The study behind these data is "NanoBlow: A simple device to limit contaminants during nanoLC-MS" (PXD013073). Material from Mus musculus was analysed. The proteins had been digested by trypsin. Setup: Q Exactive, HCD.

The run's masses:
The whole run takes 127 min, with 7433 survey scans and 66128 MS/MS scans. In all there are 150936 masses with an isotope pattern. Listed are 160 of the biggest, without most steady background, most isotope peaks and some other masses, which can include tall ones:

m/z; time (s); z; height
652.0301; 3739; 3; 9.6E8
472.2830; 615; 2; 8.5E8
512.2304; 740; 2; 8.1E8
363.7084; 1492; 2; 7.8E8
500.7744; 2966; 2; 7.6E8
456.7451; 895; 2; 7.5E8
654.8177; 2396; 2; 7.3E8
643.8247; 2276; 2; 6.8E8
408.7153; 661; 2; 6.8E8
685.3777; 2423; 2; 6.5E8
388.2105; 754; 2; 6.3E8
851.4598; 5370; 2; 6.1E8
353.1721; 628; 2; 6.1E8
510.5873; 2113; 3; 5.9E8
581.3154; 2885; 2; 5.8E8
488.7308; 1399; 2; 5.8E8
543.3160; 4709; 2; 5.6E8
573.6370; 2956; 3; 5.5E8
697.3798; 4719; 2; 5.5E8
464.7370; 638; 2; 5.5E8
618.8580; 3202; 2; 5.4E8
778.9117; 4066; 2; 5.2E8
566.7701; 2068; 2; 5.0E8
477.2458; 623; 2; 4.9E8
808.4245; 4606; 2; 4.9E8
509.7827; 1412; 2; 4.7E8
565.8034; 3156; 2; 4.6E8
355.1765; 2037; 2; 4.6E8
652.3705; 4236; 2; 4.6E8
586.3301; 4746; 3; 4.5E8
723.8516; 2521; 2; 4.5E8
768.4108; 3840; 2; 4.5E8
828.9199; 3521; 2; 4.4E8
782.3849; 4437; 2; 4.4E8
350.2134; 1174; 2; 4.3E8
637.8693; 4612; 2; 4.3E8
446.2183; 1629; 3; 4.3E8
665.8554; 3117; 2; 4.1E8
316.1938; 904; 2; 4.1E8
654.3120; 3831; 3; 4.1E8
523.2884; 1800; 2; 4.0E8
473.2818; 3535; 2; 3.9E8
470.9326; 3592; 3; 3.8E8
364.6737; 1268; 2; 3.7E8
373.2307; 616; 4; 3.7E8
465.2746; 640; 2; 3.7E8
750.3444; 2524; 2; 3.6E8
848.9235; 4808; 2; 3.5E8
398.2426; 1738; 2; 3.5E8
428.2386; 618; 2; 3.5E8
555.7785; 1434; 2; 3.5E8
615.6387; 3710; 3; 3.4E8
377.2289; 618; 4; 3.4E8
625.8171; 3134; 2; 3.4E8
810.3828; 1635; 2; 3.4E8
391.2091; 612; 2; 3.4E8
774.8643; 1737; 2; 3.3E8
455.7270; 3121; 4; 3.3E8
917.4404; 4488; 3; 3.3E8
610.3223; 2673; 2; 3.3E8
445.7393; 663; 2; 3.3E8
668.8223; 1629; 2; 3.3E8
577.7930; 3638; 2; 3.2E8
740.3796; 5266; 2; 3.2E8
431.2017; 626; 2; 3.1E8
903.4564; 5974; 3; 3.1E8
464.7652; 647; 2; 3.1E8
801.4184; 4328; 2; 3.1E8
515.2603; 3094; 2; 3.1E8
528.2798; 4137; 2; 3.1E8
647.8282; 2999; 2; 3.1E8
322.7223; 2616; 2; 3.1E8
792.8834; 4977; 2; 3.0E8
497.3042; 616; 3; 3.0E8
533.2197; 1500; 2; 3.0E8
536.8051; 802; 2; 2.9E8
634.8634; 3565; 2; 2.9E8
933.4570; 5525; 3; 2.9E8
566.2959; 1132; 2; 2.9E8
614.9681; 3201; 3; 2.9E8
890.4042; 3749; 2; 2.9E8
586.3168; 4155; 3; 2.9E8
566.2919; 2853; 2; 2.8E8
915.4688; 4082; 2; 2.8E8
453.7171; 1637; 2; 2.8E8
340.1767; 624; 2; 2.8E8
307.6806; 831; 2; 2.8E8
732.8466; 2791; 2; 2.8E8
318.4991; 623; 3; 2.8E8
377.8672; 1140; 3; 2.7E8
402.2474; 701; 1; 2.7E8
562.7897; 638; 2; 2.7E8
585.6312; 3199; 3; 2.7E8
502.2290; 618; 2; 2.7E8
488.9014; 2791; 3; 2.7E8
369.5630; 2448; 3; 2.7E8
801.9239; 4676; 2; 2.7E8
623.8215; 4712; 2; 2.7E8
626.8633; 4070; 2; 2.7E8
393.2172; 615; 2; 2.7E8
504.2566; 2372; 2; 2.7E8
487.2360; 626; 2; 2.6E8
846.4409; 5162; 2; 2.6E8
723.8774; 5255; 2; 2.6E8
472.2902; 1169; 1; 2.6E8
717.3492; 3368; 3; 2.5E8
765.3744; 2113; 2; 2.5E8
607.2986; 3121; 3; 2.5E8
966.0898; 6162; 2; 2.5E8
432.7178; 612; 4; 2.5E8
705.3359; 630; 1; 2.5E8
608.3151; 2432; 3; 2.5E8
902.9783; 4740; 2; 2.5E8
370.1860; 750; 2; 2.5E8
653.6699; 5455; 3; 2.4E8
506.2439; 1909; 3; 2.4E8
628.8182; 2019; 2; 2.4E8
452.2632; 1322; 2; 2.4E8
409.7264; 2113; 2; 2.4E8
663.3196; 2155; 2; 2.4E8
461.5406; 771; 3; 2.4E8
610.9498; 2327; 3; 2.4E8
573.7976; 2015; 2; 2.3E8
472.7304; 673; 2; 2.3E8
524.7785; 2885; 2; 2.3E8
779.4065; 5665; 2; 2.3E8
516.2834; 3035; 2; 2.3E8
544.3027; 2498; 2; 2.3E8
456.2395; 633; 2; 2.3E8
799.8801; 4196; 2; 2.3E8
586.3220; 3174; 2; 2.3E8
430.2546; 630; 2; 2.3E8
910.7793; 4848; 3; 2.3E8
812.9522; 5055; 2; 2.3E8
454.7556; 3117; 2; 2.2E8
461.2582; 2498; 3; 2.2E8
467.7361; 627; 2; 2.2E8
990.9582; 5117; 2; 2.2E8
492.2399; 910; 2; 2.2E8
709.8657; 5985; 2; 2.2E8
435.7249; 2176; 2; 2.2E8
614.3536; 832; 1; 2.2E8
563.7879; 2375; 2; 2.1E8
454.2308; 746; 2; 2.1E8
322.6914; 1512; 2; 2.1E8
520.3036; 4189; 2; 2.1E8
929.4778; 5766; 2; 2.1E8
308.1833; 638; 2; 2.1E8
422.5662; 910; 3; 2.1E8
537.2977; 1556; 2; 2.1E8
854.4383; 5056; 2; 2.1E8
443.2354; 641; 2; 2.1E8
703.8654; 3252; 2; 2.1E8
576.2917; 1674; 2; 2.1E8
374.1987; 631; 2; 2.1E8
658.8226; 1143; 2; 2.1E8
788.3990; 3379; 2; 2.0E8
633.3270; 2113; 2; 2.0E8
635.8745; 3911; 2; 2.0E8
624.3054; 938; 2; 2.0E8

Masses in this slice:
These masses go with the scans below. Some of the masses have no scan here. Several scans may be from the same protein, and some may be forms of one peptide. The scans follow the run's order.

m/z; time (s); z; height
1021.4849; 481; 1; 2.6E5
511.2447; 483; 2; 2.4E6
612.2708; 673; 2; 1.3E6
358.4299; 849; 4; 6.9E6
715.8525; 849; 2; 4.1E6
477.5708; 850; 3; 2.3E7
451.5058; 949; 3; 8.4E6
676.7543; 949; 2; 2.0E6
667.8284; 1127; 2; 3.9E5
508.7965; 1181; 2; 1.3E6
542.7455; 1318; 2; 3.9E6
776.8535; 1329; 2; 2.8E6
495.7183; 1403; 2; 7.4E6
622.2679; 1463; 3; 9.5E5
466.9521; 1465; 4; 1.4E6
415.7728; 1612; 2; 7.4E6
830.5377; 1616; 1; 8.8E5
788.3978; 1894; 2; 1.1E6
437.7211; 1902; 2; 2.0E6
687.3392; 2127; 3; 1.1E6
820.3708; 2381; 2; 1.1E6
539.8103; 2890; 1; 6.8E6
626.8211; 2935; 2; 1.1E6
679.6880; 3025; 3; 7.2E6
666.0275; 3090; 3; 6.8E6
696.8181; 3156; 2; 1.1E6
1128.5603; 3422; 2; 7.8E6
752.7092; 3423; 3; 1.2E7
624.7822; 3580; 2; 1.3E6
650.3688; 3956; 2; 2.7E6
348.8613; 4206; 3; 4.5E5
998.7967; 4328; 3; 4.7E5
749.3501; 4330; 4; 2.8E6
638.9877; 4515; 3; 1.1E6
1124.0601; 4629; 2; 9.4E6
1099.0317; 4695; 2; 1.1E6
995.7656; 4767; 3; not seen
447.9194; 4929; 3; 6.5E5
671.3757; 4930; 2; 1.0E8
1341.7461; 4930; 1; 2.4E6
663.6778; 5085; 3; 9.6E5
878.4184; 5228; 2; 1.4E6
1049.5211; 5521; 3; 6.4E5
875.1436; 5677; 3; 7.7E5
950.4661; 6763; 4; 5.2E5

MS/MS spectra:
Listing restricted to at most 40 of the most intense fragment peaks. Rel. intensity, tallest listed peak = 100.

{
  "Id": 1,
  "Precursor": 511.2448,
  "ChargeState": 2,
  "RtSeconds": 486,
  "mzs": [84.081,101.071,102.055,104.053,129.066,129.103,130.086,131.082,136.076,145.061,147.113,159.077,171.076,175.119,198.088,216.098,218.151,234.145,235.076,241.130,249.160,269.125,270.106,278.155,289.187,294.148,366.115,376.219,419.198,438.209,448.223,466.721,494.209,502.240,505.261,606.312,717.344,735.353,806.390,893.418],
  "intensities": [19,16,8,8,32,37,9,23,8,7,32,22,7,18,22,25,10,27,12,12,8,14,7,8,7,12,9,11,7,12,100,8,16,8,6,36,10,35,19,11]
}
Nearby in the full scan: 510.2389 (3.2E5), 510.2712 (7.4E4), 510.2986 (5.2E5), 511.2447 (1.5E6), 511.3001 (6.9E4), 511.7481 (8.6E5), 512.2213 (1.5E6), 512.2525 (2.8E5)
Possible peptides:
#1 AGSAETESAAK [almost certain]
Protein: Neuromodulin (Gap43, P06837)
Assignments: 147.113 is y1, 218.151 is y2, 289.187 is y3, 376.219 is y4, 505.261 is y5, 606.312 is y6, 735.353 is y7, 806.390 is y8, 893.418 is y9, 129.066 is b2, 216.098 is b3, 129.103 is y1-H2O, 130.086 is y1-NH3, 717.344 is y7-H2O, 438.209 is y9-H2O++, 466.721 is y10-H2O++, 198.088 is b3-H2O, 269.125 is b4-H2O, 101.071 is a2, 502.240 is precursor-H2O++, 131.082 is internal SA-CO, 145.061 is internal GS, 159.077 is internal SA, 84.081 is immonium K-NH3, 102.055 is immonium E

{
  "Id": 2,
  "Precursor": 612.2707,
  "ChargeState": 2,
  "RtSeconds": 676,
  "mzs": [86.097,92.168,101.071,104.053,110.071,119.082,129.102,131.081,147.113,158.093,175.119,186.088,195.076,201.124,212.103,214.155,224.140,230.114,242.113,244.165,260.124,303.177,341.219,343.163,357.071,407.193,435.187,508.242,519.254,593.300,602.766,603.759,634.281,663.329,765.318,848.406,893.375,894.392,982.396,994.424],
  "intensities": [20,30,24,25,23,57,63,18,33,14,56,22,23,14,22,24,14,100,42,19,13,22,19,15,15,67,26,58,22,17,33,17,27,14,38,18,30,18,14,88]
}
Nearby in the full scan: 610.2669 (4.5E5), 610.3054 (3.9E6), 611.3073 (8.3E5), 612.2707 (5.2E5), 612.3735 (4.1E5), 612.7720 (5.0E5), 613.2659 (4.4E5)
Possible peptides:
#1 TQTQMDSEQR [almost certain]
Protein: Membrane-associated phosphatidylinositol transfer protein 2 (Pitpnm2, Q6ZPQ6)
Assignments: 175.119 is y1, 303.177 is y2, 519.254 is y4, 634.281 is y5, 765.318 is y6, 893.375 is y7, 994.424 is y8, 230.114 is b2, 158.093 is y1-NH3, 212.103 is b2-H2O, 603.759 is precursor-NH3++, 101.071 is immonium Q, 104.053 is immonium M

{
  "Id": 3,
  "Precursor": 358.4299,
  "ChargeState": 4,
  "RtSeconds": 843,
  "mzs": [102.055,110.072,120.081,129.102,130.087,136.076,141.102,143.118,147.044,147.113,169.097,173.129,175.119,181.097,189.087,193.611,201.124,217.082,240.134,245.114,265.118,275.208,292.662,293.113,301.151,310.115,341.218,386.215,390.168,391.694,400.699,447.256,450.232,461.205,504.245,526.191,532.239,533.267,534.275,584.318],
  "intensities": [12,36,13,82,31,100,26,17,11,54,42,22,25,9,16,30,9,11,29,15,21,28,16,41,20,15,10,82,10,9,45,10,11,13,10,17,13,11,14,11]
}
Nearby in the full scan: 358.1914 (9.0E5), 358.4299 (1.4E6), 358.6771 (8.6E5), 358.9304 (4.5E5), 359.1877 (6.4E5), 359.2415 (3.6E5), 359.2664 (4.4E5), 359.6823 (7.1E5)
Possible peptides:
#1 YEPAAVSEHGDKK [almost certain]
Protein: Sodium/potassium-transporting ATPase subunit alpha-1 (Atp1a1, Q8VDN2)
Assignments: 147.113 is y1, 275.208 is y2, 447.256 is y4, 584.318 is y5, 292.662 is y5++, 400.699 is y7++, 450.232 is y8++, 293.113 is b2, 390.168 is b3, 461.205 is b4, 532.239 is b5, 129.102 is y1-H2O, 130.087 is y1-NH3, 391.694 is y7-H2O++, 265.118 is a2, 504.245 is a5, 141.102 is internal PA-CO, 169.097 is internal PA, 189.087 is internal SE-CO, 217.082 is internal SE, 240.134 is internal PAA, 301.151 is internal GDK, 310.115 is internal HGD, 102.055 is immonium E, 110.072 is immonium H, 136.076 is immonium Y

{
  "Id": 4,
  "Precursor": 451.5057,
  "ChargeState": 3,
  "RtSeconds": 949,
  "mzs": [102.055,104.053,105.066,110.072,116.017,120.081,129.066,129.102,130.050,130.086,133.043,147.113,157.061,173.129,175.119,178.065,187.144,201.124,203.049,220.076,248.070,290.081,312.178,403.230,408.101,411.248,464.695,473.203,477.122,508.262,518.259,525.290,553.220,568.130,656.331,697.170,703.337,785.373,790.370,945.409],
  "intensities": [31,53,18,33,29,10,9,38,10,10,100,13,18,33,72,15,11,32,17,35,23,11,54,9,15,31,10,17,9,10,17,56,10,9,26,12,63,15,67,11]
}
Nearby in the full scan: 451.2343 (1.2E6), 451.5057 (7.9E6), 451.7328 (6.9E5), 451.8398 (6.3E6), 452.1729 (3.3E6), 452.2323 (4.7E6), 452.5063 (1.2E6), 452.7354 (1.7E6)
Possible peptides:
#1 C(+57.02)SC(+57.02)C(+57.02)EMNVHR [almost certain]
Protein: Protein kinase C gamma type (Prkcg, P63318)
Assignments: 175.119 is y1, 312.178 is y2, 411.248 is y3, 525.290 is y4, 656.331 is y5, 785.373 is y6, 945.409 is y7, 473.203 is y7++, 553.220 is y8++, 248.070 is b2, 408.101 is b3, 568.130 is b4, 697.170 is b5, 508.262 is y4-NH3, 464.695 is y7-NH3++, 133.043 is a1, 220.076 is a2, 290.081 is internal C(+57.02)E, 102.055 is immonium E, 104.053 is immonium M, 110.072 is immonium H

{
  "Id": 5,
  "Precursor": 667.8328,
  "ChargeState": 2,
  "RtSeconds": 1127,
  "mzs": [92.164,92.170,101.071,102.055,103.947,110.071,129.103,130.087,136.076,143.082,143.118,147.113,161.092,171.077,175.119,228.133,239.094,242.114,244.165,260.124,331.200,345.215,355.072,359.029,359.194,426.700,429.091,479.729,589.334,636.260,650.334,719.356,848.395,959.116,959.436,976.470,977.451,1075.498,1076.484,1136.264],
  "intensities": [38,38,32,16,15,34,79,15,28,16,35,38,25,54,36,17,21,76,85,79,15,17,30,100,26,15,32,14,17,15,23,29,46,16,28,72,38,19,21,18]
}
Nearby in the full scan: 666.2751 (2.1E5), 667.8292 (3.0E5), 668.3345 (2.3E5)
Possible peptides:
#1 TSAVQESSEATPK [almost certain]
Protein: Gamma-aminobutyric acid receptor subunit alpha-4 (Gabra4, Q9D6F4)
Assignments: 147.113 is y1, 244.165 is y2, 345.215 is y3, 719.356 is y7, 848.395 is y8, 976.470 is y9, 260.124 is b3, 359.194 is b4, 129.103 is y1-H2O, 130.087 is y1-NH3, 959.436 is y9-NH3, 479.729 is y9-H2O++, 171.077 is b2-H2O, 242.114 is b3-H2O, 161.092 is a2, 331.200 is a4, 228.133 is internal VQ, 101.071 is immonium Q, 102.055 is immonium E

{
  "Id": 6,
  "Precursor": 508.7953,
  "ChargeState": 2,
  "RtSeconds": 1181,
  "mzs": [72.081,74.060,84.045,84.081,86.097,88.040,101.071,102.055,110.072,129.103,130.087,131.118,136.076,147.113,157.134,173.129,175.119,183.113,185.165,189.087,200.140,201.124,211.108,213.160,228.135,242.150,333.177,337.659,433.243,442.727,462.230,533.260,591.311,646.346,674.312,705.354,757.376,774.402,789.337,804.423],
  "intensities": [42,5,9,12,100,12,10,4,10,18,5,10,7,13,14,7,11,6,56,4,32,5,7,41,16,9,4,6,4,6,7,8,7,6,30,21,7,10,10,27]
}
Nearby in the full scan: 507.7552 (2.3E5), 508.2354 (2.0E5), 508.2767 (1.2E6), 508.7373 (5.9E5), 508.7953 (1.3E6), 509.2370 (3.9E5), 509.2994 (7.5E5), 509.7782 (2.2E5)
Possible peptides:
#1 VLVNSASAQK [almost certain]
Protein: CLIP-associating protein 2 (Clasp2, Q8BRT1)
Assignments: 147.113 is y1, 433.243 is y4, 591.311 is y6, 705.354 is y7, 804.423 is y8, 213.160 is b2, 129.103 is y1-H2O, 130.087 is y1-NH3, 185.165 is a2, 72.081 is immonium V, 84.045 is immonium Q-NH3, 84.081 is immonium K-NH3, 86.097 is immonium L/I, 101.071 is immonium Q
Likely co-fragmented peptide: IQQIAEGEK (2+), giving 242.150 is b2, 333.177 is y3, 533.260 is y5, 646.346 is y6, 774.402 is y7

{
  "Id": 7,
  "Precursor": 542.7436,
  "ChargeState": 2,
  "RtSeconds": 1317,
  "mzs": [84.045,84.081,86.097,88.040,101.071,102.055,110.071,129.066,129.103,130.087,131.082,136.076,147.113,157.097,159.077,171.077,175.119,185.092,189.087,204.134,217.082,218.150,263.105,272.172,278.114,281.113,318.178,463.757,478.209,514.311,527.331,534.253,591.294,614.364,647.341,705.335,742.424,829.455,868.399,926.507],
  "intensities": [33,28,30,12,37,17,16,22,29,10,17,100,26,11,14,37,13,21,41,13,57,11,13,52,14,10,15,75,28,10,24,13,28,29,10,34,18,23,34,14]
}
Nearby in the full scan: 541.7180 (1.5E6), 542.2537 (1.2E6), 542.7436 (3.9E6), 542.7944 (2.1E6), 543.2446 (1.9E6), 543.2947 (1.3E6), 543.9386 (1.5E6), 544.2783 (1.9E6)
Possible peptides:
#1 TDYNLC(+57.02)NGK [almost certain]
Protein: Calcium-dependent secretion activator 1 (Cadps, Q80TJ1)
Assignments: 147.113 is y1, 204.134 is y2, 318.178 is y3, 478.209 is y4, 591.294 is y5, 705.335 is y6, 868.399 is y7, 217.082 is b2, 129.103 is y1-H2O, 130.087 is y1-NH3, 189.087 is a2, 278.114 is internal YN, 84.081 is immonium K-NH3, 86.097 is immonium L/I, 88.040 is immonium D, 136.076 is immonium Y

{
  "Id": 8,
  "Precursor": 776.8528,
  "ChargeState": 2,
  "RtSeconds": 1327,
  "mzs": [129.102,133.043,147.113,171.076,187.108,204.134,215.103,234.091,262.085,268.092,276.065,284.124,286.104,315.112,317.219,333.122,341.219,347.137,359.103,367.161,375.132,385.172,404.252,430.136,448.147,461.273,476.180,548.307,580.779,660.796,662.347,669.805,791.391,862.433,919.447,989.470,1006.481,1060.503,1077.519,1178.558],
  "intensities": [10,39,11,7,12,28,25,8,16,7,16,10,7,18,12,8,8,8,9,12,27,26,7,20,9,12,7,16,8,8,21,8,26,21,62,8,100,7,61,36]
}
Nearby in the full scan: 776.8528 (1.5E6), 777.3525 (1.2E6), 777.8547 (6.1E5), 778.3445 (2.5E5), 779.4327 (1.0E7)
Possible peptides:
#1 VDC(+57.02)TASGAENSGSLGK [almost certain]
Protein: G protein-regulated inducer of neurite outgrowth 1 (Gprin1, Q3UNH4)
Assignments: 147.113 is y1, 204.134 is y2, 317.219 is y3, 404.252 is y4, 461.273 is y5, 548.307 is y6, 662.347 is y7, 791.391 is y8, 862.433 is y9, 919.447 is y10, 1006.481 is y11, 1077.519 is y12, 1178.558 is y13, 669.805 is y14++, 215.103 is b2, 375.132 is b3, 476.180 is b4, 129.102 is y1-H2O, 1060.503 is y12-NH3, 580.779 is y13-H2O++, 660.796 is y14-H2O++, 187.108 is a2, 347.137 is a3, 234.091 is internal C(+57.02)T-CO, 262.085 is internal C(+57.02)T, 276.065 is internal DC(+57.02), 315.112 is internal C(+57.02)TA-H2O, 333.122 is internal C(+57.02)TA, 448.147 is internal DC(+57.02)TA, 133.043 is immonium C(cam)

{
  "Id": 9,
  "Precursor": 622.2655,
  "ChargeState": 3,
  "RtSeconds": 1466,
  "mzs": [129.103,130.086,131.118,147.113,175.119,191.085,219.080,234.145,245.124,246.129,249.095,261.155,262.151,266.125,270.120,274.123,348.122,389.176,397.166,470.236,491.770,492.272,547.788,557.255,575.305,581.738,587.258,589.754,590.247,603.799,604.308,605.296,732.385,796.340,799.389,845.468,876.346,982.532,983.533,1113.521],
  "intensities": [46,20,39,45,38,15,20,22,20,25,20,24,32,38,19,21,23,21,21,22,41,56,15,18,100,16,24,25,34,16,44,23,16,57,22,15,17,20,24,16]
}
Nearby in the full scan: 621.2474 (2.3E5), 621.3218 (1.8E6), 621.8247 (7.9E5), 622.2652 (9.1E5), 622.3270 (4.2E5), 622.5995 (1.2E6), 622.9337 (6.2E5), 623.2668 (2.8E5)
Possible peptides:
#1 LC(+57.02)SMEMGQEHQYHSK [highly likely]
Protein: Calcium-dependent secretion activator 1 (Cadps, Q80TJ1)
Assignments: 147.113 is y1, 234.145 is y2, 799.389 is y6, 1113.521 is y9, 557.255 is y9++, 796.340 is y13++, 876.346 is y14++, 274.123 is b2, 129.103 is y1-H2O, 130.086 is y1-NH3, 246.129 is a2, 348.122 is internal SME

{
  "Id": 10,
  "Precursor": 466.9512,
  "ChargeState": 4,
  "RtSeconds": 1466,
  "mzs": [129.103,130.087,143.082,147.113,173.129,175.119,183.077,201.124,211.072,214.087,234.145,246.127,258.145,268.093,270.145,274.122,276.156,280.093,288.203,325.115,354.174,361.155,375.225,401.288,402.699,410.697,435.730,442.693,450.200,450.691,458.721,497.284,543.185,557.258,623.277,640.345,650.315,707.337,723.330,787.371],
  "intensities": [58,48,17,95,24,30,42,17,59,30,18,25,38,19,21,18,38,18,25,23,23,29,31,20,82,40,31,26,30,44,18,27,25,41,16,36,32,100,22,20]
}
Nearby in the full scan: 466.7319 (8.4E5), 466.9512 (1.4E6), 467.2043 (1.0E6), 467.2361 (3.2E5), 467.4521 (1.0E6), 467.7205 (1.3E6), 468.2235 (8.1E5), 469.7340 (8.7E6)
Same neutral mass as scan 9, at another charge and at about the same time. The peaks in common include scan 9's b2, y1, y2 and y9++.
Possible peptides:
#1 LC(+57.02)SMEMGQEHQYHSK [highly likely]
Protein: Calcium-dependent secretion activator 1 (Cadps, Q80TJ1)
Assignments: 147.113 is y1, 234.145 is y2, 557.258 is y9++, 274.122 is b2, 361.155 is b3, 129.103 is y1-H2O, 130.087 is y1-NH3, 354.174 is y3-NH3, 246.127 is a2

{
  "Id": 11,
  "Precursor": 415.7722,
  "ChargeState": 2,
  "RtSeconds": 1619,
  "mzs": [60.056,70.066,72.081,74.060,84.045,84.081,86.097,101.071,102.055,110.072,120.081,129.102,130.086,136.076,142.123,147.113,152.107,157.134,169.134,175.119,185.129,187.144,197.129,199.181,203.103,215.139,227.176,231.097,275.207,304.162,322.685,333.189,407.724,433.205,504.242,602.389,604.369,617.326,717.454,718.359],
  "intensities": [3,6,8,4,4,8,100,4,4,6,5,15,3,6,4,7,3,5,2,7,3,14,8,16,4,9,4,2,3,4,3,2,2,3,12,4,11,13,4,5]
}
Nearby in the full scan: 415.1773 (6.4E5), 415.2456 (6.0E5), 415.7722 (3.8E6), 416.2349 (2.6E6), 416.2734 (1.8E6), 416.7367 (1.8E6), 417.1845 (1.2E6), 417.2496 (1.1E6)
Possible peptides:
#1 LLDTLKK [highly likely]
#2 ILTDKLK [less likely]
More than one peptide fits the precursor and some of the fragments.
Protein: Syntaxin-binding protein 1 (Stxbp1, O08599)
Assignments (best match): 147.113 is y1, 275.207 is y2, 604.369 is y5, 717.454 is y6, 227.176 is b2, 129.102 is y1-H2O, 130.086 is y1-NH3, 199.181 is a2, 187.144 is internal TL-CO, 197.129 is internal TL-H2O, 215.139 is internal TL, 74.060 is immonium T, 84.081 is immonium K-NH3, 86.097 is immonium L/I

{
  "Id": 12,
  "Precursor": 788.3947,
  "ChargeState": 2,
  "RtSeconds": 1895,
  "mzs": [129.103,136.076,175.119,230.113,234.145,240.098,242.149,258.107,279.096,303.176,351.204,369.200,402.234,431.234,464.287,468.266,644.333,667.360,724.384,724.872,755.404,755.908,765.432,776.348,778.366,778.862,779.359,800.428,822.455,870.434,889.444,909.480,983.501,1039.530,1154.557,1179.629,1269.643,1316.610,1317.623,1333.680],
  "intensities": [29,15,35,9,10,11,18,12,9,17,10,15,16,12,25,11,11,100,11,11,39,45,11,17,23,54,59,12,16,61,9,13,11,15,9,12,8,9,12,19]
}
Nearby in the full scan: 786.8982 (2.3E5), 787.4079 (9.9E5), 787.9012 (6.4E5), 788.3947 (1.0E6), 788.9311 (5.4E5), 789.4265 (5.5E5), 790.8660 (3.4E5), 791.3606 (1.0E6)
Possible peptides:
#1 KADGSDLISADAEQR [highly likely]
Protein: PEX5-related protein (Pex5l, Q8C437)
Assignments: 175.119 is y1, 303.176 is y2, 776.348 is y7, 889.444 is y8, 800.428 is b8, 870.434 is b9-NH3

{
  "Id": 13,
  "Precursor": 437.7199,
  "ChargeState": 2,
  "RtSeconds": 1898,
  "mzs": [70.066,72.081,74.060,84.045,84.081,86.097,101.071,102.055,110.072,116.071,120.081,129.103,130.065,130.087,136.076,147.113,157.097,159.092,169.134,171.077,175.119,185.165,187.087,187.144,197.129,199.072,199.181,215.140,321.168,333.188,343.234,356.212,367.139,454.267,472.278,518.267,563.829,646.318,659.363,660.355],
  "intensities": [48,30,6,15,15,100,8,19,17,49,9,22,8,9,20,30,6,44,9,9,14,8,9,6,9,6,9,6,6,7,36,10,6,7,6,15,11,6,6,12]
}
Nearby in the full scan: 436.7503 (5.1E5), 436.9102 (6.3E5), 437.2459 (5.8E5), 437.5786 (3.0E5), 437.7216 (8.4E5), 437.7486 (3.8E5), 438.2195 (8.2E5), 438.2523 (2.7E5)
Possible peptides:
#1 ESWEPVK [almost certain]
Protein: Calcium-dependent secretion activator 1 (Cadps, Q80TJ1)
Assignments: 147.113 is y1, 343.234 is y3, 472.278 is y4, 129.103 is y1-H2O, 130.087 is y1-NH3, 454.267 is y4-H2O, 321.168 is y5-NH3++, 199.072 is b2-H2O, 102.055 is a1, 70.066 is immonium P, 72.081 is immonium V, 84.045 is immonium E-H2O, 84.081 is immonium K-NH3, 159.092 is immonium W

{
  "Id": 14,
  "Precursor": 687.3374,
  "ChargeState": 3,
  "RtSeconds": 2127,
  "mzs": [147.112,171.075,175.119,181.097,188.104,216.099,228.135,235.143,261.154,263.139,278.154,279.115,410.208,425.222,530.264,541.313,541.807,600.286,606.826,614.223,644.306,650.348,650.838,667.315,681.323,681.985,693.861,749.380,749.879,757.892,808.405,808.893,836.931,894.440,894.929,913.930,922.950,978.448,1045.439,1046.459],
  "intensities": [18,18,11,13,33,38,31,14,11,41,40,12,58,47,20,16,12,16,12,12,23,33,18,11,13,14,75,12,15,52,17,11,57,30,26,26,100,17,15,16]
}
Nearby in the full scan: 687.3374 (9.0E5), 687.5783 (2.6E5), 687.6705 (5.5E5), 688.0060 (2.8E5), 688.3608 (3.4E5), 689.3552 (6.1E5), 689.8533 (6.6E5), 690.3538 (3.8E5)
Possible peptides:
#1 NTGN(+0.98)GTQSSMGSPLTRPTPR [almost certain]
Protein: CLIP-associating protein 2 (Clasp2, Q8BRT1)
Assignments: 175.119 is y1, 541.313 is y10++, 606.826 is y11++, 650.348 is y12++, 693.861 is y13++, 757.892 is y14++, 808.405 is y15++, 836.931 is y16++, 894.440 is y17++, 922.950 is y18++, 216.099 is b2, 894.929 is b18++, 749.380 is y14-NH3++, 913.930 is y18-H2O++, 188.104 is a2, 681.323 is precursor-H2O+++, 749.879 is y14-NH3++ M+1

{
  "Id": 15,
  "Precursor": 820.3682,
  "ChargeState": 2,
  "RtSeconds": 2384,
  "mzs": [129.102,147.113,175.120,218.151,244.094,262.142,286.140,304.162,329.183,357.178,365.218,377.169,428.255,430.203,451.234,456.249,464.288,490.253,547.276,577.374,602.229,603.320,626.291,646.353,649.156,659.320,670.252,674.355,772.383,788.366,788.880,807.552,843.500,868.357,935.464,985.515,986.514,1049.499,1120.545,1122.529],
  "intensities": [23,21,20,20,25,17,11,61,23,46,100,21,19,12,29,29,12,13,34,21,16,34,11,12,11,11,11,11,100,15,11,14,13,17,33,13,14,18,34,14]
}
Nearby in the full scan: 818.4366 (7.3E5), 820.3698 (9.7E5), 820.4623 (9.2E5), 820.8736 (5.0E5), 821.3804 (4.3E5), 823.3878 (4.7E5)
Possible peptides:
#1 LGDSM(+15.99)ANYPQGLDDK [almost certain]
Protein: Neuritin (Nrn1, Q8CFV4)
Assignments: 147.113 is y1, 262.142 is y2, 377.169 is y3, 490.253 is y4, 547.276 is y5, 772.383 is y7, 935.464 is y8, 1049.499 is y9, 1120.545 is y10, 286.140 is b3, 868.357 is b8, 129.102 is y1-H2O

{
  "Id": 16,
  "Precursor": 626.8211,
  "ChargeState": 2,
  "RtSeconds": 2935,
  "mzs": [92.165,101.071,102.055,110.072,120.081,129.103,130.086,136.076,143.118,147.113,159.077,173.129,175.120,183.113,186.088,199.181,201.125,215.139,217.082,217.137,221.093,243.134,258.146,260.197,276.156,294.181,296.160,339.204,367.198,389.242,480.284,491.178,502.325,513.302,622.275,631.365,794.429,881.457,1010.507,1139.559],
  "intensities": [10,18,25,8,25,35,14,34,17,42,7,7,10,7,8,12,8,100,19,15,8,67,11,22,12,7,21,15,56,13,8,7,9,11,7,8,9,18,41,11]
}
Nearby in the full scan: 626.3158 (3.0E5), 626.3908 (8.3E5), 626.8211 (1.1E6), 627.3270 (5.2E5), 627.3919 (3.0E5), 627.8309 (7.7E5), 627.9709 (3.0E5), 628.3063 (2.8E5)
Possible peptides:
#1 LEESYELIEK [almost certain]
Protein: Phospholipid-transporting ATPase IA (Atp8a1, P70704)
Assignments: 147.113 is y1, 276.156 is y2, 389.242 is y3, 502.325 is y4, 631.365 is y5, 794.429 is y6, 881.457 is y7, 1010.507 is y8, 1139.559 is y9, 243.134 is b2, 622.275 is b5, 129.103 is y1-H2O, 130.086 is y1-NH3, 258.146 is y2-H2O, 215.139 is a2, 217.082 is internal ES, 102.055 is immonium E, 136.076 is immonium Y

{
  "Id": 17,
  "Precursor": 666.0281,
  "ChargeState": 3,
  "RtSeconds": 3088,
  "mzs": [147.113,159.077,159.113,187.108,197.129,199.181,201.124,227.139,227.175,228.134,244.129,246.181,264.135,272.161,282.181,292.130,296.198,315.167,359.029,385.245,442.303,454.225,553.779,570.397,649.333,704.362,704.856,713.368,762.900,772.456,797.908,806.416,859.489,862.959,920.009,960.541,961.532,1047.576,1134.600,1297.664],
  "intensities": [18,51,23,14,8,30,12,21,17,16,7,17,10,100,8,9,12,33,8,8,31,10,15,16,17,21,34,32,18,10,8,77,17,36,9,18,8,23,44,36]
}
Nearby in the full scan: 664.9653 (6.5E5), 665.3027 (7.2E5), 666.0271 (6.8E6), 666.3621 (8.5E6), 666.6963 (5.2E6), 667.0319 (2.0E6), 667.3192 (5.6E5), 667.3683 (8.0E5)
Possible peptides:
#1 SALLSVQYSSTSSDKPVVK [almost certain]
Protein: Hepatic and glial cell adhesion molecule (Hepacam, Q640R3)
Assignments: 147.113 is y1, 246.181 is y2, 442.303 is y4, 570.397 is y5, 772.456 is y7, 859.489 is y8, 960.541 is y9, 1047.576 is y10, 1134.600 is y11, 1297.664 is y12, 649.333 is y12++, 713.368 is y13++, 762.900 is y14++, 806.416 is y15++, 862.959 is y16++, 159.077 is b2, 272.161 is b3, 385.245 is b4, 704.362 is y13-H2O++, 704.856 is y13-NH3++, 797.908 is y15-NH3++, 159.113 is internal SV-CO, 187.108 is internal SV, 197.129 is internal PV, 199.181 is internal LL-CO, 201.124 is internal LS, 227.175 is internal LL, 228.134 is internal VQ, 244.129 is internal DK, 264.135 is internal QY-CO, 292.130 is internal QY, 296.198 is internal PVV, 315.167 is internal SVQ

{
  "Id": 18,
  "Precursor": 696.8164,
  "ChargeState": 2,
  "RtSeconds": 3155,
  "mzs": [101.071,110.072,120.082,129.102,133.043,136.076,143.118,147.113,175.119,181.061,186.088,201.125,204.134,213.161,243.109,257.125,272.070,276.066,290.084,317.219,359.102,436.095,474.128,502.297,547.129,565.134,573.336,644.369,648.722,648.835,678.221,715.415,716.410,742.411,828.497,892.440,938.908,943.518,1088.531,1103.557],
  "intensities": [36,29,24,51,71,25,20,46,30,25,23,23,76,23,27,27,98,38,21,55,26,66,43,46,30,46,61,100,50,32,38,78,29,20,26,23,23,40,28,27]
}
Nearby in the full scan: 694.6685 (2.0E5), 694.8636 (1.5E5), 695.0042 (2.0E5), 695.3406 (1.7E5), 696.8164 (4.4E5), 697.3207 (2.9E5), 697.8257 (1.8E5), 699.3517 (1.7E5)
Possible peptides:
#1 (+42.01)-SC(+57.02)C(+57.02)DLAAAGQLGK [almost certain]
Protein: Neurochondrin (Ncdn, Q9Z0E0)
Assignments: 147.113 is y1, 204.134 is y2, 317.219 is y3, 502.297 is y5, 573.336 is y6, 644.369 is y7, 715.415 is y8, 828.497 is y9, 943.518 is y10, 1103.557 is y11, 290.084 is b2, 565.134 is b4, 678.221 is b5, 129.102 is y1-H2O, 272.070 is b2-H2O, 547.129 is b4-H2O, 186.088 is internal GQ, 257.125 is internal AGQ, 276.066 is internal C(+57.02)D, 436.095 is internal C(+57.02)C(+57.02)D, 101.071 is immonium Q, 133.043 is immonium C(cam)

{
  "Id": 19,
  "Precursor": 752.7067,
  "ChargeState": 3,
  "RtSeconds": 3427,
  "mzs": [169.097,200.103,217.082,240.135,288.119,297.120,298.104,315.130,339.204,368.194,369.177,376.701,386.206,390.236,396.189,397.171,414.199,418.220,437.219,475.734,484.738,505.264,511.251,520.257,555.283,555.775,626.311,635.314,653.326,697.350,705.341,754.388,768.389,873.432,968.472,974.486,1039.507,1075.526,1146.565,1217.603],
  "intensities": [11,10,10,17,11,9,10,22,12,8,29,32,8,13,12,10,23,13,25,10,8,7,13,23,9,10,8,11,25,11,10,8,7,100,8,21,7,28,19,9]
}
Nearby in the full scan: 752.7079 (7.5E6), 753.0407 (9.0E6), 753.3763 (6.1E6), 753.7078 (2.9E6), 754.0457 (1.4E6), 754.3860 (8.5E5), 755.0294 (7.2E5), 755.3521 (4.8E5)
Possible peptides:
#1 QADVPAAVTDAAATTPAAEDAATK [almost certain]
Protein: Neuromodulin (Gap43, P06837)
Assignments: 390.236 is y4, 505.264 is y5, 705.341 is y7, 873.432 is y9, 437.219 is y9++, 974.486 is y10, 1075.526 is y11, 1146.565 is y12, 1217.603 is y13, 200.103 is b2, 315.130 is b3, 414.199 is b4, 511.251 is b5, 653.326 is b7, 968.472 is b10, 1039.507 is b11, 297.120 is b3-H2O, 298.104 is b3-NH3, 396.189 is b4-H2O, 397.171 is b4-NH3, 635.314 is b7-H2O, 386.206 is a4, 169.097 is internal PA, 217.082 is internal TD, 240.135 is internal PAA, 288.119 is internal TDA, 339.204 is internal VPAA, 369.177 is internal PAAE

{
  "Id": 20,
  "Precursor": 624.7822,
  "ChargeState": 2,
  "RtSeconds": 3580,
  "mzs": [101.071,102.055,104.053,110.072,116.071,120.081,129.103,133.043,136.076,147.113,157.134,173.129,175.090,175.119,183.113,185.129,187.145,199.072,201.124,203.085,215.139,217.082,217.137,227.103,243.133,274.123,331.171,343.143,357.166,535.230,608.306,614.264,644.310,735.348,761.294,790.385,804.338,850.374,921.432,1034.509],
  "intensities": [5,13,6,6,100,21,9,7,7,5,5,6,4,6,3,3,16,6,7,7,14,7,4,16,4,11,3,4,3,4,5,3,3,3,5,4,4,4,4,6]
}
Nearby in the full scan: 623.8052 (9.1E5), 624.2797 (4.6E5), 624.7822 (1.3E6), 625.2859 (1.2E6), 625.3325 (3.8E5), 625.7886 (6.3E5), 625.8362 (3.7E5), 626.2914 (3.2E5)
Possible peptides:
#1 MAALEQC(+57.02)LSEP [almost certain]
Protein: Neurochondrin (Ncdn, Q9Z0E0)
Assignments: 116.071 is y1, 203.085 is b2, 274.123 is b3, 644.310 is b6, 804.338 is b7, 227.103 is y2-H2O, 175.090 is a2, 157.134 is internal AL-CO, 173.129 is internal LS-CO, 183.113 is internal LS-H2O, 185.129 is internal AL, 199.072 is internal SE-H2O, 201.124 is internal LS, 215.139 is internal LE-CO, 217.082 is internal SE, 243.133 is internal LE, 101.071 is immonium Q, 102.055 is immonium E, 104.053 is immonium M, 133.043 is immonium C(cam)

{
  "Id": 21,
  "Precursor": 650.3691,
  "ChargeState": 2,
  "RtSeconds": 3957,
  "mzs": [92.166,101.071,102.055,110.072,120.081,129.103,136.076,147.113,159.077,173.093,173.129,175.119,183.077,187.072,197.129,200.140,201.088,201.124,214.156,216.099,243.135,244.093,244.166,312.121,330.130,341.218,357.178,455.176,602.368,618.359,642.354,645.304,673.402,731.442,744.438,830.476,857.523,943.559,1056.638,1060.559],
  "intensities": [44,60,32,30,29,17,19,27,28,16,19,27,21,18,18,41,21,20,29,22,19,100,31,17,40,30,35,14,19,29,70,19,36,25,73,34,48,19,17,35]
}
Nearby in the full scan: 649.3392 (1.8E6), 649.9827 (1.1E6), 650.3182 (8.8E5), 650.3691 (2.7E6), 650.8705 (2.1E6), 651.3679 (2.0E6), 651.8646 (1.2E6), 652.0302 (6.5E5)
Possible peptides:
#1 EAELLAAQSLVR [almost certain]
Protein: Huntingtin-interacting protein 1-related protein (Hip1r, Q9JKY5)
Assignments: 175.119 is y1, 602.368 is y5, 673.402 is y6, 744.438 is y7, 857.523 is y8, 201.088 is b2, 330.130 is b3, 183.077 is b2-H2O, 312.121 is b3-H2O, 102.055 is a1, 173.093 is a2, 101.071 is immonium Q

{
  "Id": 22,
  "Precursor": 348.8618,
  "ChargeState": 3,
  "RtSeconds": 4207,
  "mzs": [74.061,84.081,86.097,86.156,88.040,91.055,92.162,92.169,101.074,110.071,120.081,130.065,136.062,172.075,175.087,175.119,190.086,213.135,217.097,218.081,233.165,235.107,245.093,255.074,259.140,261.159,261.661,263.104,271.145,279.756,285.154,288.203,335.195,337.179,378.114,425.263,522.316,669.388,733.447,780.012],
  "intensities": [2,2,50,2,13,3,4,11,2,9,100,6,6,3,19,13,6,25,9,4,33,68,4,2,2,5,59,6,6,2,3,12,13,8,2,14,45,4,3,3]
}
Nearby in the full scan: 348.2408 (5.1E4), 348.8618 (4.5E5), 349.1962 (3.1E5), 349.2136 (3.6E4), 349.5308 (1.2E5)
Possible peptides:
#1 DFLFPHLR [almost certain]
Protein: Rab3 GTPase-activating protein non-catalytic subunit (Rab3gap2, Q8BMG7)
Assignments: 175.119 is y1, 288.203 is y2, 425.263 is y3, 213.135 is y3++, 522.316 is y4, 261.661 is y4++, 669.388 is y5, 335.195 is y5++, 263.104 is b2, 245.093 is b2-H2O, 88.040 is a1, 235.107 is a2, 233.165 is internal FL-CO, 261.159 is internal FL, 86.097 is immonium L/I, 110.071 is immonium H, 120.081 is immonium F

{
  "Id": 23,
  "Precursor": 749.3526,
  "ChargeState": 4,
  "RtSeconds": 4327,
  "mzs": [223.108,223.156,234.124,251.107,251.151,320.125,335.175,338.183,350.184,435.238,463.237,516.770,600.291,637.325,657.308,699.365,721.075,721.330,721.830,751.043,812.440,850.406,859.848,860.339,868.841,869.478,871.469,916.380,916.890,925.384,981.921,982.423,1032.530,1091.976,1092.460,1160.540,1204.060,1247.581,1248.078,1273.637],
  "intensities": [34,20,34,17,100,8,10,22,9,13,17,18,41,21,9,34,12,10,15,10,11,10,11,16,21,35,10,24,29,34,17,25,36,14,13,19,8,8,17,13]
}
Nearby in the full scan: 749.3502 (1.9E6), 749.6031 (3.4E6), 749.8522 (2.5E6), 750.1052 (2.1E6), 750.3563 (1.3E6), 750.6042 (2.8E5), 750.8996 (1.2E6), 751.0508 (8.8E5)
Possible peptides:
#1 LHSYSSPTFC(+57.02)DHC(+57.02)GSLLYGLVHQGMK [almost certain]
Protein: Protein kinase C gamma type (Prkcg, P63318)
Assignments: 335.175 is y3, 463.237 is y4, 600.291 is y5, 699.365 is y6, 350.184 is y6++, 812.440 is y7, 869.478 is y8, 435.238 is y8++, 1032.530 is y9, 516.770 is y9++, 1160.540 is y20++, 1204.060 is y21++, 1247.581 is y22++, 721.075 is y25++++, 251.151 is b2, 338.183 is b3, 868.841 is b15++, 925.384 is b16++, 981.921 is b17++, 1091.976 is b19++, 657.308 is b6-H2O, 859.848 is b15-H2O++, 916.380 is b16-H2O++, 223.156 is a2, 721.330 is y25++++ M+1, 982.423 is b17++ M+1, 1248.078 is y22++ M+1

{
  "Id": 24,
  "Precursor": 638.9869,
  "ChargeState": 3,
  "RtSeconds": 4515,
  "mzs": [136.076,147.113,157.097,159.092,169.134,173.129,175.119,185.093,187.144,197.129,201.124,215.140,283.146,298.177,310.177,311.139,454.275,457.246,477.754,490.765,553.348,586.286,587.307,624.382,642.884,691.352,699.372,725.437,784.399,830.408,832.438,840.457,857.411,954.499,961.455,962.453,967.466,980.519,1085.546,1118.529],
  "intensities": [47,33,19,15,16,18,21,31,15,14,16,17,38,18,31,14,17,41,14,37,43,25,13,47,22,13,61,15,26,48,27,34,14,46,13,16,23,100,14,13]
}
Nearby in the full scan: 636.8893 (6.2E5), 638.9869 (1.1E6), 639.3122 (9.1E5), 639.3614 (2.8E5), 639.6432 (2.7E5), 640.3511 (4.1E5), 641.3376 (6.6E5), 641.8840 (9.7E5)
Possible peptides:
#1 RPLSVATDNMMLEFYK [almost certain]
Protein: Rho GTPase-activating protein 44 (Arhgap44, Q5SSM3)
Assignments: 147.113 is y1, 310.177 is y2, 457.246 is y3, 586.286 is y4, 699.372 is y5, 830.408 is y6, 961.455 is y7, 454.275 is b4, 553.348 is b5, 624.382 is b6, 725.437 is b7, 840.457 is b8, 954.499 is b9, 477.754 is b9++, 1085.546 is b10, 175.119 is b3-H2O++, 173.129 is internal LS-CO, 201.124 is internal LS, 283.146 is internal FY-CO, 298.177 is internal PLS, 311.139 is internal FY, 136.076 is immonium Y

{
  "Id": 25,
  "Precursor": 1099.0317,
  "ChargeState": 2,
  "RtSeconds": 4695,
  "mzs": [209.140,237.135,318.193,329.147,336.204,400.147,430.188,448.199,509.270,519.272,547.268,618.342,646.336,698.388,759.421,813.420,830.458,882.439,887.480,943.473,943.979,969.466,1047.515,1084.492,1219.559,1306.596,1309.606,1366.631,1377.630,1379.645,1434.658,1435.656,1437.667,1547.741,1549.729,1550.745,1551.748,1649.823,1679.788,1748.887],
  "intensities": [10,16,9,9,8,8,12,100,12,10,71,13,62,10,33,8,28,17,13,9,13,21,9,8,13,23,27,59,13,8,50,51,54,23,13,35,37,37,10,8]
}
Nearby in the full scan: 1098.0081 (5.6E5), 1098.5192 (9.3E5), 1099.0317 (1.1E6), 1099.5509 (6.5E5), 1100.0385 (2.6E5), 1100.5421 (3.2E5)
Possible peptides:
#1 YFHVVIAGPQDSPFEGGTFK selected as M+1 [highly likely]
Protein: Ubiquitin-conjugating enzyme E2 N (Ube2n, P61089)
Assignments: 509.270 is y5, 882.439 is y8, 969.466 is y9, 1084.492 is y10, 1309.606 is y12, 1366.631 is y13, 1437.667 is y14, 1550.745 is y15, 1649.823 is y16, 1748.887 is y17, 943.473 is y18++, 448.199 is b3, 547.268 is b4, 646.336 is b5, 759.421 is b6, 830.458 is b7, 887.480 is b8, 430.188 is b3-H2O, 519.272 is a4, 618.342 is a5, 209.140 is internal HV-CO, 237.135 is internal HV, 336.204 is internal HVV, 943.979 is y18++ M+1, 1551.748 is y15 M+1

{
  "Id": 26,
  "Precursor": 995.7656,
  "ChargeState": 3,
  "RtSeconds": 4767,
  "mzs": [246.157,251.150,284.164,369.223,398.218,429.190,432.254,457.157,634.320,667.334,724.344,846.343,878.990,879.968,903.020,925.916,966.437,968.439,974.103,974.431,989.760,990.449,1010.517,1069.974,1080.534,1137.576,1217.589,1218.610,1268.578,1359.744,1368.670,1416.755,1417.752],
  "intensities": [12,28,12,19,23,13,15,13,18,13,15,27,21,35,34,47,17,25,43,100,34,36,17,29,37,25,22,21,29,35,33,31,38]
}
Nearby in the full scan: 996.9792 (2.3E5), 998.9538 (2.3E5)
Possible peptides:
#1 HGM(+15.99)DEFISSNPC(+57.02)NFDHASLFEMVQR selected as M+1 [about even]
Protein: Calcium-dependent secretion activator 1 (Cadps, Q80TJ1), if the peptide is right
Assignments: 1080.534 is y9, 1217.589 is y10, 925.916 is y15++, 1069.974 is y18++, 457.157 is b4, 846.343 is b7, 974.431 is y16-NH3++, 989.760 is precursor-NH3+++

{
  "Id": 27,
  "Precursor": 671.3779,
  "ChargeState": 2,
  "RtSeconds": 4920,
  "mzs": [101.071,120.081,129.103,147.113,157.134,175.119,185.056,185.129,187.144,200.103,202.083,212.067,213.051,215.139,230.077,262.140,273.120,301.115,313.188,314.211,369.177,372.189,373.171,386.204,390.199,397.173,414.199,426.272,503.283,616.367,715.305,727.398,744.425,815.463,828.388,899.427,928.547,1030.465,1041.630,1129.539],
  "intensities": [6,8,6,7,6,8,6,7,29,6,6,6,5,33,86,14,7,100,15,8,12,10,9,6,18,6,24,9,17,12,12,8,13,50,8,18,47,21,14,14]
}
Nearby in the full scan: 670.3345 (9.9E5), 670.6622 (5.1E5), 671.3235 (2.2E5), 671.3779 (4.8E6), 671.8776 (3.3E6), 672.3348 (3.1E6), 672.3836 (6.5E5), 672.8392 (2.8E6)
Possible peptides:
#1 DNALLAQLIQDK [almost certain]
Protein: Syntaxin-binding protein 1 (Stxbp1, O08599)
Assignments: 147.113 is y1, 262.140 is y2, 390.199 is y3, 503.283 is y4, 616.367 is y5, 744.425 is y6, 815.463 is y7, 928.547 is y8, 1041.630 is y9, 230.077 is b2, 301.115 is b3, 414.199 is b4, 129.103 is y1-H2O, 372.189 is y3-H2O, 373.171 is y3-NH3, 727.398 is y6-NH3, 212.067 is b2-H2O, 213.051 is b2-NH3, 397.173 is b4-NH3, 202.083 is a2, 273.120 is a3, 386.204 is a4, 157.134 is internal AL-CO, 185.129 is internal AL, 200.103 is internal AQ, 313.188 is internal LAQ, 426.272 is internal LLAQ, 101.071 is immonium Q
Likely co-fragmented peptide: TLVMAIYDFDR (2+), giving 175.119 is y1, 215.139 is b2, 715.305 is y5, 828.388 is y6, 899.427 is y7, 1030.465 is y8, 1129.539 is y9

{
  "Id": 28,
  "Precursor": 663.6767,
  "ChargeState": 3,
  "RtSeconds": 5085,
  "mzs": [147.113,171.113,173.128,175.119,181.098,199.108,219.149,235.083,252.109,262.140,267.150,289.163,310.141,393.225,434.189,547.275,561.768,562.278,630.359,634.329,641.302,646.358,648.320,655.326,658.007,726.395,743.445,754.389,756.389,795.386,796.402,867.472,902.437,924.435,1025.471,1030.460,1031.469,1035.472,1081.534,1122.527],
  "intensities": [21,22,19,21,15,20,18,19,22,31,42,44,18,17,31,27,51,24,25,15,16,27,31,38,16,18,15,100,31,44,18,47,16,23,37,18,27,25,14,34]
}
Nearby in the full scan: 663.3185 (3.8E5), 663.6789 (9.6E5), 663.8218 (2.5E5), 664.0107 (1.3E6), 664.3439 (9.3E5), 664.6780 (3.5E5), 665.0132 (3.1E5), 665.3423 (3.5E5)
Possible peptides:
#1 IAAHFDVLPTEFTLGDDK [almost certain]
Protein: Receptor-type tyrosine-protein phosphatase delta (Ptprd, Q64487)
Assignments: 147.113 is y1, 262.140 is y2, 434.189 is y4, 547.275 is y5, 648.320 is y6, 795.386 is y7, 924.435 is y8, 1025.471 is y9, 1122.527 is y10, 561.768 is y10++, 393.225 is b4, 655.326 is b6, 754.389 is b7, 867.472 is b8, 726.395 is a7, 171.113 is internal LG, 181.098 is internal PT-H2O, 199.108 is internal PT

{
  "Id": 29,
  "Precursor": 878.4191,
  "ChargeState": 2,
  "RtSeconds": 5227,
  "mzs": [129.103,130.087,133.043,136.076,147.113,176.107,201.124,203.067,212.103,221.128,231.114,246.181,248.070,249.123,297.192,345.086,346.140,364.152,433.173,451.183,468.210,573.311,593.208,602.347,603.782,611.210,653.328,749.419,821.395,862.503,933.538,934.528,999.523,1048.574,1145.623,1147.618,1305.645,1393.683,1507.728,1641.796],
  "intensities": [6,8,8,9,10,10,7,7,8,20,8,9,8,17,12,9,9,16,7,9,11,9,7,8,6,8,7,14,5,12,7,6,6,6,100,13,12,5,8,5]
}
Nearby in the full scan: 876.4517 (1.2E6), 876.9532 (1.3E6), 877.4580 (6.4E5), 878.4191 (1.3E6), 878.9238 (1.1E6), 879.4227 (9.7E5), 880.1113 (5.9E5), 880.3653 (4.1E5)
Possible peptides:
#1 FTDSC(+57.02)PDALFNELVK [almost certain]
Protein: Syntaxin-binding protein 1 (Stxbp1, O08599)
Assignments: 147.113 is y1, 246.181 is y2, 602.347 is y5, 749.419 is y6, 862.503 is y7, 933.538 is y8, 1048.574 is y9, 1145.623 is y10, 573.311 is y10++, 1305.645 is y11, 653.328 is y11++, 1507.728 is y13, 249.123 is b2, 364.152 is b3, 451.183 is b4, 611.210 is b5, 129.103 is y1-H2O, 130.087 is y1-NH3, 231.114 is b2-H2O, 346.140 is b3-H2O, 433.173 is b4-H2O, 593.208 is b5-H2O, 221.128 is a2, 203.067 is internal DS, 248.070 is internal SC(+57.02), 133.043 is immonium C(cam)

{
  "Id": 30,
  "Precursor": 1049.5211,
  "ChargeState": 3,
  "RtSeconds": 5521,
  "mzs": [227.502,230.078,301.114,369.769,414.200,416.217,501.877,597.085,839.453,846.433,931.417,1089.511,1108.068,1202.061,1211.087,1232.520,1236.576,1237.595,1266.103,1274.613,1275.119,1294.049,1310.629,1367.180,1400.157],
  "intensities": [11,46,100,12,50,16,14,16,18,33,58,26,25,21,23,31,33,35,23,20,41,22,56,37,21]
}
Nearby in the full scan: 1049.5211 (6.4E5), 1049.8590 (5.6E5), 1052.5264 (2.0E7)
Against scan 27, the neutral mass is about 1804.80 Da heavier. Shared peaks include that scan's b2, b3 and b4.
Possible peptides:
#1 DNALLAQLIQ(+0.98)DKLDAYKADDPTMGEGPDK [more likely than not]
#2 DNALLAQLIQDKLDAYKADDPTMGEGPDK selected as M+1 [less likely]
Deamidation and a 13C precursor both add about 1 Da.
Protein: Syntaxin-binding protein 1 (Stxbp1, O08599), if the peptide is right
Assignments (best match): 416.217 is y4, 931.417 is y9, 1232.520 is y12, 1211.087 is y22++, 1275.119 is y23++, 1310.629 is y24++, 1367.180 is y25++, 230.078 is b2, 301.114 is b3, 414.200 is b4, 839.453 is b8, 1202.061 is y22-H2O++, 1266.103 is y23-H2O++

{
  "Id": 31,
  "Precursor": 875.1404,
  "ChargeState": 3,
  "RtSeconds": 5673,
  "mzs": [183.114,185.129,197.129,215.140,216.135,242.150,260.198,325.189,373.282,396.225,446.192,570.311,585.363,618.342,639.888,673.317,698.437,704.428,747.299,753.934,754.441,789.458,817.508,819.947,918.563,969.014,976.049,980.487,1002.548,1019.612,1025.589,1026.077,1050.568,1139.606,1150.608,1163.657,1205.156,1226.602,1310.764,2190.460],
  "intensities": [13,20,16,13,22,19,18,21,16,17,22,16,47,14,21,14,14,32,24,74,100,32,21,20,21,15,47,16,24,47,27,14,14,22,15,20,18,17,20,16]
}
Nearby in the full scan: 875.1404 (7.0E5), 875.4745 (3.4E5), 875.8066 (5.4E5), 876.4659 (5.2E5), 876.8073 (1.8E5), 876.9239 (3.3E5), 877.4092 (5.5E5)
Possible peptides:
#1 SKDDQVTVIGAGVTLHEALAAAESLK [highly likely]
Protein: Transketolase (Tkt, P40142)
Assignments: 260.198 is y2, 618.342 is y6, 1002.548 is y10, 1139.606 is y11, 570.311 is y11++, 976.049 is y20++, 1025.589 is y21++, 216.135 is b2, 446.192 is b4, 673.317 is b6, 242.150 is internal IGA

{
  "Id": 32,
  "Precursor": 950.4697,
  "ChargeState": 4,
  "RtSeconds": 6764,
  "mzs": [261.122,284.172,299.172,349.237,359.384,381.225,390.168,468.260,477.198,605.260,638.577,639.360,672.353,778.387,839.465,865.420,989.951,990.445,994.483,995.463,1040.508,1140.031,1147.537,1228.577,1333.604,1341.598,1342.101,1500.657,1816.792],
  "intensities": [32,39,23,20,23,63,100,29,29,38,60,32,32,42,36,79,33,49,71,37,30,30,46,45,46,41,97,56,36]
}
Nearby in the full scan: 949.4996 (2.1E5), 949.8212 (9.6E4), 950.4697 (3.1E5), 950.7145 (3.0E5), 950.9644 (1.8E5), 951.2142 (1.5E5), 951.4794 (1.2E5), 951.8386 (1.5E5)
Possible peptides:
#1 TLTEINIAFLPYESQVYSLDSADSFQ(+0.98)SFYSPHK [more likely than not]
#2 TLTEINIAFLPYESQVYSLDSADSFQSFYSPHK selected as M+1 [less likely]
Deamidation and a 13C precursor both add about 1 Da.
Protein: Syntaxin-binding protein 1 (Stxbp1, O08599)
Assignments (best match): 284.172 is y2, 381.225 is y3, 468.260 is y4, 778.387 is y6, 865.420 is y7, 994.483 is y8, 1228.577 is y10, 1816.792 is y16, 990.445 is y17++, 1147.537 is y20++, 1342.101 is y23++, 672.353 is b6, 1333.604 is y23-NH3++, 839.465 is b8-NH3, 261.122 is internal PY, 299.172 is internal NIA, 390.168 is internal PYE, 477.198 is internal PYES, 605.260 is internal PYESQ

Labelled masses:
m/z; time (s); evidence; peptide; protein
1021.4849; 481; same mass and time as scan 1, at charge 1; AGSAETESAAK; Gap43
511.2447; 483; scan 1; AGSAETESAAK; Gap43
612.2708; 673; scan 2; TQTQMDSEQR; Pitpnm2
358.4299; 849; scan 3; YEPAAVSEHGDKK; Atp1a1
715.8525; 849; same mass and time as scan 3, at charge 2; YEPAAVSEHGDKK; Atp1a1
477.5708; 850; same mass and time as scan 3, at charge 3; YEPAAVSEHGDKK; Atp1a1
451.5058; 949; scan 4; C(+57.02)SC(+57.02)C(+57.02)EMNVHR; Prkcg
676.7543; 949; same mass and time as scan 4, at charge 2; C(+57.02)SC(+57.02)C(+57.02)EMNVHR; Prkcg
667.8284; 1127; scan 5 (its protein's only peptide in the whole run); TSAVQESSEATPK; Gabra4 (rests on one peptide)
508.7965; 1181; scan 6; VLVNSASAQK; Clasp2
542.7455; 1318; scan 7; TDYNLC(+57.02)NGK; Cadps
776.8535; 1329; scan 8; VDC(+57.02)TASGAENSGSLGK; Gprin1
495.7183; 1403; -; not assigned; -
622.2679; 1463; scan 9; LC(+57.02)SMEMGQEHQYHSK; Cadps
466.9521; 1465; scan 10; LC(+57.02)SMEMGQEHQYHSK; Cadps
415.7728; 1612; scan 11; LLDTLKK; Stxbp1
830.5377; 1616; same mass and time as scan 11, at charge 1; LLDTLKK; Stxbp1
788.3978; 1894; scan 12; KADGSDLISADAEQR; Pex5l
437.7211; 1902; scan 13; ESWEPVK; Cadps
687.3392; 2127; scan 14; NTGN(+0.98)GTQSSMGSPLTRPTPR; Clasp2
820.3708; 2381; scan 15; LGDSM(+15.99)ANYPQGLDDK; Nrn1
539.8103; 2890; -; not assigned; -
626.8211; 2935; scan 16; LEESYELIEK; Atp8a1
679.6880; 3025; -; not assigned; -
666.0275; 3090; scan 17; SALLSVQYSSTSSDKPVVK; Hepacam
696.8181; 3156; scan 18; (+42.01)-SC(+57.02)C(+57.02)DLAAAGQLGK; Ncdn
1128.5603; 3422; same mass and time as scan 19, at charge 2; QADVPAAVTDAAATTPAAEDAATK; Gap43
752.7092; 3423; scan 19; QADVPAAVTDAAATTPAAEDAATK; Gap43
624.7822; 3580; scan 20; MAALEQC(+57.02)LSEP; Ncdn
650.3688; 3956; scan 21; EAELLAAQSLVR; Hip1r
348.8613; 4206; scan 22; DFLFPHLR; Rab3gap2
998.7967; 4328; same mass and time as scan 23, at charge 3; LHSYSSPTFC(+57.02)DHC(+57.02)GSLLYGLVHQGMK; Prkcg
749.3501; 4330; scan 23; LHSYSSPTFC(+57.02)DHC(+57.02)GSLLYGLVHQGMK; Prkcg
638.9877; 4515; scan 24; RPLSVATDNMMLEFYK; Arhgap44
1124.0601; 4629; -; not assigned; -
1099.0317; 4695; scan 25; YFHVVIAGPQDSPFEGGTFK selected as M+1; Ube2n
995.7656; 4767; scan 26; HGM(+15.99)DEFISSNPC(+57.02)NFDHASLFEMVQR selected as M+1 (uncertain); Cadps, if the peptide is right
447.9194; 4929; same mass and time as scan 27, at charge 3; DNALLAQLIQDK; Stxbp1
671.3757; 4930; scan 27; DNALLAQLIQDK; Stxbp1
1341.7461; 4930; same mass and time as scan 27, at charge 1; DNALLAQLIQDK; Stxbp1
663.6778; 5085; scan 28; IAAHFDVLPTEFTLGDDK; Ptprd
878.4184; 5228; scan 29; FTDSC(+57.02)PDALFNELVK; Stxbp1
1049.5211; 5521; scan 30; DNALLAQLIQ(+0.98)DKLDAYKADDPTMGEGPDK (uncertain); Stxbp1, if the peptide is right
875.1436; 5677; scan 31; SKDDQVTVIGAGVTLHEALAAAESLK; Tkt
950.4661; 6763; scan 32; TLTEINIAFLPYESQVYSLDSADSFQ(+0.98)SFYSPHK (uncertain); Stxbp1

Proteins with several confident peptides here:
- Scans 1 and 19: 2 peptides of Neuromodulin (Gap43, P06837). These scans cover residues 126-136 and 158-181 of its 227 residues.
- Scans 4 and 23: 2 peptides of Protein kinase C gamma type (Prkcg, P63318). These scans cover residues 105-140 of its 697 residues.
- Scans 6 and 14: 2 peptides of CLIP-associating protein 2 (Clasp2, Q8BRT1). These scans cover residues 489-498 and 873-892 of its 1286 residues.
- Scans 7, 9, 10 and 13: 3 peptides of Calcium-dependent secretion activator 1 (Cadps, Q80TJ1). These scans cover residues 962-970, 1005-1011 and 1153-1167 of its 1355 residues. Scan 26 may belong here too.
- Scans 11, 27, 29 and 32: 4 peptides of Syntaxin-binding protein 1 (Stxbp1, O08599). These scans cover residues 106-120, 129-161, 197-208 and 578-584 of its 594 residues. Scan 30 may belong here too.
- Scans 18 and 20: 2 peptides of Neurochondrin (Ncdn, Q9Z0E0). These scans cover residues 2-14 and 719-729 of its 729 residues.